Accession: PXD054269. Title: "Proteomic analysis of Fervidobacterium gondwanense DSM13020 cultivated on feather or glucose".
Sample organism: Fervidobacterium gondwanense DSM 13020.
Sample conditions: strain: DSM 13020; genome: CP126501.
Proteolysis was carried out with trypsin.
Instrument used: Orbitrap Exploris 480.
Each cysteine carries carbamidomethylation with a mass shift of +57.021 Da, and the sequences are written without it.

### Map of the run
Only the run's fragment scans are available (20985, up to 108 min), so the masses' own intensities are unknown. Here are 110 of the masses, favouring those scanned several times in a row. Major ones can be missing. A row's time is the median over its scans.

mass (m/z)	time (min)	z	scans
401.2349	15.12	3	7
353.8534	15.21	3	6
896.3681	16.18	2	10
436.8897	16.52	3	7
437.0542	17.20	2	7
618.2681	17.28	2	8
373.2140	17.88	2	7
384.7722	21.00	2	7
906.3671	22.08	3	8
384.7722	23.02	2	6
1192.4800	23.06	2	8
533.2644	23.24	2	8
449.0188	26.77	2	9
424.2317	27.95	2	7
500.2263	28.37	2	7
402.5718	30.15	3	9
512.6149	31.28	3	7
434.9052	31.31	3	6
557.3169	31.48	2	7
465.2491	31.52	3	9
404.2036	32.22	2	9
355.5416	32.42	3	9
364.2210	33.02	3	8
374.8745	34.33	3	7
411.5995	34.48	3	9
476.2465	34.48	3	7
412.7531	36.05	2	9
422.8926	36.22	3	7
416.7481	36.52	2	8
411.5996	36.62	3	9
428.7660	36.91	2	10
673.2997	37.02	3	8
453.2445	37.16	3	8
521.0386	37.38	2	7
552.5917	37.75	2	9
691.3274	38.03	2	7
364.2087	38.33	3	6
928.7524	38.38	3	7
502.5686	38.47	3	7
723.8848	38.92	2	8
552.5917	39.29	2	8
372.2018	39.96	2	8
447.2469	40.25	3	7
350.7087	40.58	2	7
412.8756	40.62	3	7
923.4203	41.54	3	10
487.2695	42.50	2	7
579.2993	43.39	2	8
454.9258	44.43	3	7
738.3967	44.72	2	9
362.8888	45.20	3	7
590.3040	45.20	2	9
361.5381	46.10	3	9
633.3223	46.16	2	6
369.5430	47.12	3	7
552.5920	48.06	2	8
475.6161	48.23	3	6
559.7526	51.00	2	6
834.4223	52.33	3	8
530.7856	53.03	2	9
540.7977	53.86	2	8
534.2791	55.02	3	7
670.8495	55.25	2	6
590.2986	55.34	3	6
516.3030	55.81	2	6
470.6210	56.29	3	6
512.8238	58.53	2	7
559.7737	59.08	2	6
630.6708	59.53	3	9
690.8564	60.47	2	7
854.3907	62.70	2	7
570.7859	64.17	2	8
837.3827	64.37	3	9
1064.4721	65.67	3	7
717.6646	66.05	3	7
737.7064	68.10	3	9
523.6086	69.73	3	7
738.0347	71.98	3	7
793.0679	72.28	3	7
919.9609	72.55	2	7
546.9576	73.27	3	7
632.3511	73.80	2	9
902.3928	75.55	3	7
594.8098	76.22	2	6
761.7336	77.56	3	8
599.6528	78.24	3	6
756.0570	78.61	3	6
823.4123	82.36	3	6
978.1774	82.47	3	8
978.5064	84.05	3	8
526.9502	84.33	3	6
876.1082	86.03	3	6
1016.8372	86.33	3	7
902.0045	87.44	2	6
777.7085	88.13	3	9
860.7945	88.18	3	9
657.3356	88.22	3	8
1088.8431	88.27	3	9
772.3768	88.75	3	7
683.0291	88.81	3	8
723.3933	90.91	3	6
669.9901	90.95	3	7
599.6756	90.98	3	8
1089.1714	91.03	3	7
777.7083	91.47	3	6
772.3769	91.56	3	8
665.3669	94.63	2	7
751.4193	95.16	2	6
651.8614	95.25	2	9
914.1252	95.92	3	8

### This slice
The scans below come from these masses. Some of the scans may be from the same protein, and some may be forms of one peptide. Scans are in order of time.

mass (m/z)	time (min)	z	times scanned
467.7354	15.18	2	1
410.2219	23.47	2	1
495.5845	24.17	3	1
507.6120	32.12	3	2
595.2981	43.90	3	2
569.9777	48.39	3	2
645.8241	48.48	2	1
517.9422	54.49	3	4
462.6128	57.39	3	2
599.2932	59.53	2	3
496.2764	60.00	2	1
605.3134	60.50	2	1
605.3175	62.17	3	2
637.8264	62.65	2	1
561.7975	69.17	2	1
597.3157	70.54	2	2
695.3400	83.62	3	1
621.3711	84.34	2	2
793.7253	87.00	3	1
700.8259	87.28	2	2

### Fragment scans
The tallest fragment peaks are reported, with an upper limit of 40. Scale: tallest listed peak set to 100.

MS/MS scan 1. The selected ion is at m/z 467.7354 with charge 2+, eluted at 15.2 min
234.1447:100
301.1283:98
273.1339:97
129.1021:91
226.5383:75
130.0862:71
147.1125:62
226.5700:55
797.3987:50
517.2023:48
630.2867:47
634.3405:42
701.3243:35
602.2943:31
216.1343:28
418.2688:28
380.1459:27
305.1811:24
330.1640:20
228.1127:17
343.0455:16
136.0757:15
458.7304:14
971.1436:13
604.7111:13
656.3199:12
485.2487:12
Possible peptides: {"HYTDLASK": 0.99}
Marked peaks: 234.1447: y2; 301.1283: b2; 273.1339: a2; 129.1021: y1-H2O; 130.0862: y1-NH3; 147.1125: y1; 797.3987: y7; 517.2023: b4; 630.2867: b5; 634.3405: y6; 701.3243: b6; 602.2943: a5; 216.1343: y2-H2O; 418.2688: y4; 380.1459: internal YTD; 305.1811: y3; 330.1640: internal TDL; 136.0757: imm(Y); 458.7304: precursor-H2O++

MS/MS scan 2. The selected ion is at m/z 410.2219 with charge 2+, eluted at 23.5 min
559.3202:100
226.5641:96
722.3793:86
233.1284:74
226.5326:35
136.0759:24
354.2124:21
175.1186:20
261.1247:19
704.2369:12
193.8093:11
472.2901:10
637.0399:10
Possible peptides: {"PYSTPVR": 0.99}
Marked peaks: 559.3202: y5; 722.3793: y6; 233.1284: a2; 136.0759: imm(Y); 354.2124: y3-NH3; 175.1186: y1; 261.1247: b2; 472.2901: y4

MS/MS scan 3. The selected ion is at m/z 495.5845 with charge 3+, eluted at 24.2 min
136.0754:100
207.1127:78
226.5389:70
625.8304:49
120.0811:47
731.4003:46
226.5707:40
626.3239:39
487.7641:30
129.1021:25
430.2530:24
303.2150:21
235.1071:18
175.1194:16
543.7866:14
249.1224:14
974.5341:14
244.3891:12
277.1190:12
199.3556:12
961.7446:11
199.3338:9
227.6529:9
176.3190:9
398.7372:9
Possible peptides: {"AYFEDKGELEKR": 0.99}
Marked peaks: 136.0754: imm(Y); 207.1127: a2; 625.8304: y10++; 120.0811: imm(F); 731.4003: y6; 487.7641: y8++; 430.2530: y7++; 303.2150: y2; 235.1071: b2; 175.1194: y1; 249.1224: internal FE-CO; 974.5341: y8; 277.1190: internal FE

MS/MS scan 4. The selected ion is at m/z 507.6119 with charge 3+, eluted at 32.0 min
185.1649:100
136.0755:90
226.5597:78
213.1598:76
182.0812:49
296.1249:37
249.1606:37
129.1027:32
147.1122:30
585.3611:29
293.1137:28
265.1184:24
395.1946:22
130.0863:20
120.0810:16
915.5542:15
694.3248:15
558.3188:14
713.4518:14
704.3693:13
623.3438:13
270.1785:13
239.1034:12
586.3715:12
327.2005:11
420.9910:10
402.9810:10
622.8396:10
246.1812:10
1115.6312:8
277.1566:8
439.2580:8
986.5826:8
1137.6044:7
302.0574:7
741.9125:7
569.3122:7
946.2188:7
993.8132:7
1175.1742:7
Possible peptides: {"IYEEATTKPELVK": 0.99}
Marked peaks: 136.0755: imm(Y); 249.1606: a2; 129.1027: y1-H2O; 147.1122: y1; 585.3611: y5; 130.0863: y1-NH3; 915.5542: y8; 558.3188: y10++; 713.4518: y6; 704.3693: y12++; 623.3438: y11++ isotope; 327.2005: internal TKP; 622.8396: y11++; 246.1812: y2; 1115.6312: y10; 277.1566: b2; 439.2580: internal PELV; 986.5826: y9

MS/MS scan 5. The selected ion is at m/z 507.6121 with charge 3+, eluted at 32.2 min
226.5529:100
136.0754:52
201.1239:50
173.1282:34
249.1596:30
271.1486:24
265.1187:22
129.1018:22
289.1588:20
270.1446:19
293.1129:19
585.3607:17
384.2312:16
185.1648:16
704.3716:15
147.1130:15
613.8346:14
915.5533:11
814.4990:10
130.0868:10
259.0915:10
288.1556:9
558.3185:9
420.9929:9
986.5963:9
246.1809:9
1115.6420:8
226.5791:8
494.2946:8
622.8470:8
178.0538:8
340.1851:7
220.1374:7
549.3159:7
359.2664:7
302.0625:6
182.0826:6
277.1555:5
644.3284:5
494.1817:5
Same precursor as scan 4 and at about the same time. Shared peaks include scan 4's y2, y5, y8, y9, y10, y10++, y11++ and y12++.
Possible peptides: {"IYEEATTKPELVK": 0.99}
Marked peaks: 136.0754: imm(Y); 249.1596: a2; 129.1018: y1-H2O; 585.3607: y5; 704.3716: y12++; 147.1130: y1; 613.8346: y11-H2O++; 915.5533: y8; 814.4990: y7; 130.0868: y1-NH3; 558.3185: y10++; 986.5963: y9; 246.1809: y2; 1115.6420: y10; 622.8470: y11++; 340.1851: internal PEL; 549.3159: y10-H2O++; 359.2664: y3; 277.1555: b2

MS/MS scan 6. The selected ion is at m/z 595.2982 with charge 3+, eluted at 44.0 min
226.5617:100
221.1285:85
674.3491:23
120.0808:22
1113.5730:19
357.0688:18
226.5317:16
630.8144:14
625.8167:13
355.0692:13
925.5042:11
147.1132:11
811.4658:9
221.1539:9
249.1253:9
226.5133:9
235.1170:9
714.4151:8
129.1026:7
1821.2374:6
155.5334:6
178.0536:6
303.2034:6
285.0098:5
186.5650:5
Possible peptides: {"TFSTPHGMGGPGSGPIGVK": 0.99}
Marked peaks: 221.1285: a2; 674.3491: y15++; 120.0808: imm(F); 1113.5730: y13; 625.8167: y14++; 925.5042: y11; 147.1132: y1; 811.4658: y9; 249.1253: b2; 235.1170: internal PH; 714.4151: y8; 129.1026: y1-H2O; 303.2034: y3

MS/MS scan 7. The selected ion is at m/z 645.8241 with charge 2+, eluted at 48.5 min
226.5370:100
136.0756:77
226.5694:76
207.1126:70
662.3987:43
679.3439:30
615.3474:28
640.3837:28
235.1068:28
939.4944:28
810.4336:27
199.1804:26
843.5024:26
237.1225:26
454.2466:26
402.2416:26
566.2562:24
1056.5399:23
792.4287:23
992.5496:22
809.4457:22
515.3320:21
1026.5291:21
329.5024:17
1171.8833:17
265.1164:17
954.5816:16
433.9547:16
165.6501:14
Possible peptides: {"AYTYILTM(ox)GNK": 0.90}
Marked peaks: 136.0756: imm(Y); 207.1126: a2; 679.3439: y6; 615.3474: y6-CH4SO; 235.1068: b2; 566.2562: y5; 1056.5399: y9; 792.4287: y7

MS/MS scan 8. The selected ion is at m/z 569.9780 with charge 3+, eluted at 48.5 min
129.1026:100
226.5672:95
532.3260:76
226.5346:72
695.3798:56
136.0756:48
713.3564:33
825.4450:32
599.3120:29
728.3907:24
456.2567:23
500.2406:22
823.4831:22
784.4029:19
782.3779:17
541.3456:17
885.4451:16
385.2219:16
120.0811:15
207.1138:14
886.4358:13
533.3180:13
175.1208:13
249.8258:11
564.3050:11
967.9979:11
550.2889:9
Possible peptides: {"RLDDVNATKYPIFR": 0.99}
Marked peaks: 532.3260: y4; 695.3798: y5; 136.0756: imm(Y); 713.3564: b6; 599.3120: b5; 500.2406: b4; 823.4831: y6; 784.4029: b7; 885.4451: b8; 385.2219: b3; 120.0811: imm(F); 175.1208: y1; 564.3050: precursor-NH3+++

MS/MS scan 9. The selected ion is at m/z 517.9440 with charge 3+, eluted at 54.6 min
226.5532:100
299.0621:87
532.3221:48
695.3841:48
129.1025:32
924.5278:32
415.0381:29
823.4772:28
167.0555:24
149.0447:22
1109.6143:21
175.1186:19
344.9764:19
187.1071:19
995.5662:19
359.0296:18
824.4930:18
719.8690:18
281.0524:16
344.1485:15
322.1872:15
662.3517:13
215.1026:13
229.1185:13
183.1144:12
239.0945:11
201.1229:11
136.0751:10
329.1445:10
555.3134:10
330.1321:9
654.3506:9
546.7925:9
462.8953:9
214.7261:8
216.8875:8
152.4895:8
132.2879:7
Relative to scan 8, this peptide measures about 156.10 Da lighter. Recurring here: that scan's y1, y4, y5 and y6. Shifted by that mass: scan 8's b3 to 229.1185 (b2 here).
Possible peptides: {"LDDVNATKYPIFR": 0.99}
Marked peaks: 532.3221: y4; 695.3841: y5; 924.5278: y7; 823.4772: y6; 1109.6143: y9; 175.1186: y1; 187.1071: internal DV-CO; 995.5662: y8; 719.8690: y12++; 344.1485: b3; 322.1872: y2; 662.3517: y11++; 215.1026: internal DV; 229.1185: b2; 201.1229: a2; 136.0751: imm(Y); 329.1445: internal DVN; 555.3134: y9++; 546.7925: y9-NH3++

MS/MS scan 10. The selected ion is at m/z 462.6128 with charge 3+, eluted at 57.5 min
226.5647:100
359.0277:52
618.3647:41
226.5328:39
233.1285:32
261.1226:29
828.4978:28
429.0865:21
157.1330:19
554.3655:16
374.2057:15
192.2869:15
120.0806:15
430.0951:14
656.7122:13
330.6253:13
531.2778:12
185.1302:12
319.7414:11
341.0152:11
Possible peptides: {"LAPYLPIPVM(ox)KK": 0.90}
Marked peaks: 618.3647: y5; 828.4978: y7; 157.1330: a2; 554.3655: y5-CH4SO; 185.1302: b2

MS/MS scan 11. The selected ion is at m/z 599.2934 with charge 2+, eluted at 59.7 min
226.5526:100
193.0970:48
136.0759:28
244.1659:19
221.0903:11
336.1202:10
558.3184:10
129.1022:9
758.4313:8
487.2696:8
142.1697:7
Possible peptides: {"GYDLDYNLPK": 0.90}
Marked peaks: 193.0970: a2; 136.0759: imm(Y); 244.1659: y2; 221.0903: b2; 336.1202: b3; 129.1022: y1-H2O

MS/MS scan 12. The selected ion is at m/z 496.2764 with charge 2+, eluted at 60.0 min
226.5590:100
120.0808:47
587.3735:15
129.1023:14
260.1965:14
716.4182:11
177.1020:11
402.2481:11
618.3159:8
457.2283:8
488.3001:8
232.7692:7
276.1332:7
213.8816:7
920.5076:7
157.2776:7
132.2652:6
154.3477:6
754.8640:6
Possible peptides: {"AGFEVVELK": 0.99}
Marked peaks: 120.0808: imm(F); 587.3735: y5; 129.1023: y1-H2O; 260.1965: y2; 716.4182: y6; 457.2283: internal EVVE; 276.1332: b3; 920.5076: y8

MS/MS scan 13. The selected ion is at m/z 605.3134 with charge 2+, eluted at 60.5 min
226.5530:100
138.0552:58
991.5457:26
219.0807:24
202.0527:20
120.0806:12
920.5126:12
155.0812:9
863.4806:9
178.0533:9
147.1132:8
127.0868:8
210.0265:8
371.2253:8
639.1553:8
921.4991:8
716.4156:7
Possible peptides: {"AM(ox)AGFEVVELK": 0.99}
Marked peaks: 991.5457: y9; 219.0807: b2; 120.0806: imm(F); 920.5126: y8; 155.0812: b2-CH4SO; 863.4806: y7; 147.1132: y1; 371.2253: y3-H2O; 716.4156: y6

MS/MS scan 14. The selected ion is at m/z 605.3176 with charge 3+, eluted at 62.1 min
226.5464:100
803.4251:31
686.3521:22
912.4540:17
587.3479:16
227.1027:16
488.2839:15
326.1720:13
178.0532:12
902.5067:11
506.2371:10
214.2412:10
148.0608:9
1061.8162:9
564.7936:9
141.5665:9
Possible peptides: {"KSEPMLPEVSEVDVVR": 0.90}
Marked peaks: 803.4251: y7; 686.3521: b6; 912.4540: b8; 587.3479: y5; 488.2839: y4; 326.1720: internal PEV; 902.5067: y8; 564.7936: y10++

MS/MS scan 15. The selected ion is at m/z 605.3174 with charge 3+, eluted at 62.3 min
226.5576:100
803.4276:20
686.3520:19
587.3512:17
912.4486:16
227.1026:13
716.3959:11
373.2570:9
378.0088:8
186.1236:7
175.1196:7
Same precursor as scan 14 and at about the same time. The peaks in common include scan 14's b6, b8, y5 and y7.
Possible peptides: {"KSEPMLPEVSEVDVVR": 0.90}
Marked peaks: 803.4276: y7; 686.3520: b6; 587.3512: y5; 912.4486: b8; 227.1026: internal EP; 716.3959: y6; 373.2570: y3; 175.1196: y1

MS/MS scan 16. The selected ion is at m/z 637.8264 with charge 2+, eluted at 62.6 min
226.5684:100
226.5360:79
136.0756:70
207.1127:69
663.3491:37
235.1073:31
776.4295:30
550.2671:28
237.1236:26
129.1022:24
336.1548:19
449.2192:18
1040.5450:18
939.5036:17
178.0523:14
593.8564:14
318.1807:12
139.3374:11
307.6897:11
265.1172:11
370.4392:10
Compared with scan 7, this peptide measures about 16.00 Da lighter. The peaks in common include scan 7's b2. Shifted by that mass: scan 7's y5 to 550.2671, y6 to 663.3491, y7 to 776.4295, y9 to 1040.5450.
Possible peptides: {"AYTYILTMGNK": 0.99}
Marked peaks: 136.0756: imm(Y); 207.1127: a2; 663.3491: y6; 235.1073: b2; 776.4295: y7; 550.2671: y5; 237.1236: internal YT-CO; 129.1022: y1-H2O; 336.1548: b3; 449.2192: y4; 1040.5450: y9; 939.5036: y8; 318.1807: y3; 265.1172: internal YT

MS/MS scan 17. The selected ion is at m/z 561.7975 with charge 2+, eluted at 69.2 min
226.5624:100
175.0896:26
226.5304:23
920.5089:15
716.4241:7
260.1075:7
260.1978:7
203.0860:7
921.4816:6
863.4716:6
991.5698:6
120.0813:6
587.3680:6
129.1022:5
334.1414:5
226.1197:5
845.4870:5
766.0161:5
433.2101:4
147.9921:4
Against scan 12, this peptide measures about 131.04 Da heavier. The peaks in common include scan 12's y2, y5, y6 and y8.
Possible peptides: {"MAGFEVVELK": 0.99}
Marked peaks: 175.0896: a2; 920.5089: y8; 716.4241: y6; 260.1075: b3; 260.1978: y2; 203.0860: b2; 863.4716: y7; 120.0813: imm(F); 587.3680: y5; 129.1022: y1-H2O; 334.1414: internal GFE; 845.4870: y7-H2O; 433.2101: internal GFEV

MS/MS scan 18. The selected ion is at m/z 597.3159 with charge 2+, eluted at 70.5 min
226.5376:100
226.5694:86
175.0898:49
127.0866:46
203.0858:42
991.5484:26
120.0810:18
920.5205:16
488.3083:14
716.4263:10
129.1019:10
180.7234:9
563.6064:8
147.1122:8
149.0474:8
Against scan 13, the neutral mass is about 15.99 Da lighter. Shared peaks include scan 13's y1, y6, y8 and y9. Moved by the same mass: scan 13's b2 to 203.0858.
Possible peptides: {"AMAGFEVVELK": 0.99}
Marked peaks: 175.0898: a2; 203.0858: b2; 991.5484: y9; 120.0810: imm(F); 920.5205: y8; 488.3083: y4; 716.4263: y6; 129.1019: y1-H2O; 147.1122: y1

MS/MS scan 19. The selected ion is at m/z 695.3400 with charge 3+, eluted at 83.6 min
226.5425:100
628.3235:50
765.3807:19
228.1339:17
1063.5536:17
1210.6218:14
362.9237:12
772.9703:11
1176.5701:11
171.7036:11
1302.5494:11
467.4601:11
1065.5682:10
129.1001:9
Possible peptides: {"INEDMASLFANLHPMQPR": 0.90}
Marked peaks: 628.3235: y5; 765.3807: y6; 228.1339: b2; 1063.5536: y9; 1210.6218: y10

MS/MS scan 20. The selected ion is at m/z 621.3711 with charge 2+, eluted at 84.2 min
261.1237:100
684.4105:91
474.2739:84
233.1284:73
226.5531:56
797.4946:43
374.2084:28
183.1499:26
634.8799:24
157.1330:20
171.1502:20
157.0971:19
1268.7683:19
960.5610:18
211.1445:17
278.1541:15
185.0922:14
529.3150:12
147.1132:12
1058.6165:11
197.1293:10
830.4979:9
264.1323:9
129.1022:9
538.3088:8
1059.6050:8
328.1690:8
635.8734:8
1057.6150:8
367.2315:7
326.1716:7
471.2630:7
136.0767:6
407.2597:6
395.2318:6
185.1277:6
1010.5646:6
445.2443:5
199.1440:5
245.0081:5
Relative to scan 10, this peptide measures about 144.09 Da lighter. Shared peaks include that scan's b2. Shifted by that mass: that scan's y5 to 474.2739 (y4 here), y7 to 684.4105 (y6 here).
Possible peptides: {"LAPYLPIPVMK": 0.99}
Marked peaks: 261.1237: y2-NH3; 684.4105: y6; 474.2739: y4; 797.4946: y7; 374.2084: internal PYL; 183.1499: internal LP-CO; 157.1330: a2; 960.5610: y8; 211.1445: internal LP; 278.1541: y2; 529.3150: y9++; 147.1132: y1; 197.1293: internal PV; 129.1022: y1-H2O; 538.3088: internal PIPVM; 328.1690: internal PVM; 1057.6150: y9; 471.2630: internal PYLP; 136.0767: imm(Y); 185.1277: b2; 445.2443: b4

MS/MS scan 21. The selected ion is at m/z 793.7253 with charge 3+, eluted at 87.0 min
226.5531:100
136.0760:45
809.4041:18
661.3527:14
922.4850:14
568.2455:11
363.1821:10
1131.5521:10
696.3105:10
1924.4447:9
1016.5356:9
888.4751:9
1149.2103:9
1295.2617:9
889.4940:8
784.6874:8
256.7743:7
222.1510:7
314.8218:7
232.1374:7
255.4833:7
Possible peptides: {"MAHEVGALLYYDGANLNAIMGR": 0.90}
Marked peaks: 136.0760: imm(Y); 809.4041: b8; 661.3527: y6; 922.4850: b9; 568.2455: b5; 363.1821: y3; 1131.5521: y11; 696.3105: b7; 1016.5356: y10; 888.4751: y8; 232.1374: y2

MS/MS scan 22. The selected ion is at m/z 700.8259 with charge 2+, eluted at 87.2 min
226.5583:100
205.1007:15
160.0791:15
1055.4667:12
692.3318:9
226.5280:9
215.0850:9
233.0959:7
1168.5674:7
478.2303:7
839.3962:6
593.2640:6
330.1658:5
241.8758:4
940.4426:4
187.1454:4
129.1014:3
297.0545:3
Possible peptides: {"MTLDTFVDAMEK": 0.99}
Marked peaks: 205.1007: a2; 1055.4667: y9; 692.3318: y6; 215.0850: b2-H2O; 233.0959: b2; 1168.5674: y10; 478.2303: y4; 839.3962: y7; 593.2640: y5; 330.1658: internal TLD; 940.4426: y8; 129.1014: y1-H2O

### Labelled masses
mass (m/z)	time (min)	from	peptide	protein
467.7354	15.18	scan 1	HYTDLASK	gcvPB
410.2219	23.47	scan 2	PYSTPVR	gcvPB
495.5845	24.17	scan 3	AYFEDKGELEKR	gcvPB
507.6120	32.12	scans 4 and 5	IYEEATTKPELVK	gcvPB
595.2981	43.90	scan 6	TFSTPHGMGGPGSGPIGVK	gcvPB
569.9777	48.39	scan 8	RLDDVNATKYPIFR	gcvPB
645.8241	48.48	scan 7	AYTYILTM(ox)GNK	gcvPB
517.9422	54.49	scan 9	LDDVNATKYPIFR	gcvPB
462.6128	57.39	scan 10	LAPYLPIPVM(ox)KK	gcvPB
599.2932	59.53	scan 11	GYDLDYNLPK	gcvPB
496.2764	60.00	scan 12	AGFEVVELK	gcvPB
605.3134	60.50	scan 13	AM(ox)AGFEVVELK	gcvPB
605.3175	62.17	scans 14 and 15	KSEPMLPEVSEVDVVR	gcvPB
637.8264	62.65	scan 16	AYTYILTMGNK	gcvPB
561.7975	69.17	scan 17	MAGFEVVELK	gcvPB
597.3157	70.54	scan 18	AMAGFEVVELK	gcvPB
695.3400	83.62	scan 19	INEDMASLFANLHPMQPR	gcvPB
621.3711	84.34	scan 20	LAPYLPIPVMK	gcvPB
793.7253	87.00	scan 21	MAHEVGALLYYDGANLNAIMGR	gcvPB
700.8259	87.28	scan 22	MTLDTFVDAMEK	gcvPB

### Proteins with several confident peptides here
- Scans 1, 2, 3, 4, 5, 6, 7, 8, 9, 10, 11, 12, 13, 14, 15, 16, 17, 18, 19, 20, 21 and 22: 18 peptides of Probable glycine dehydrogenase (decarboxylating) subunit 2 (gcvPB, A0A1M7SHY2). These scans cover residues 35-58, 80-97, 143-154, 172-182, 226-247, 265-283, 286-297, 301-310, 328-338, 427-451 and 454-474 of its 477 residues.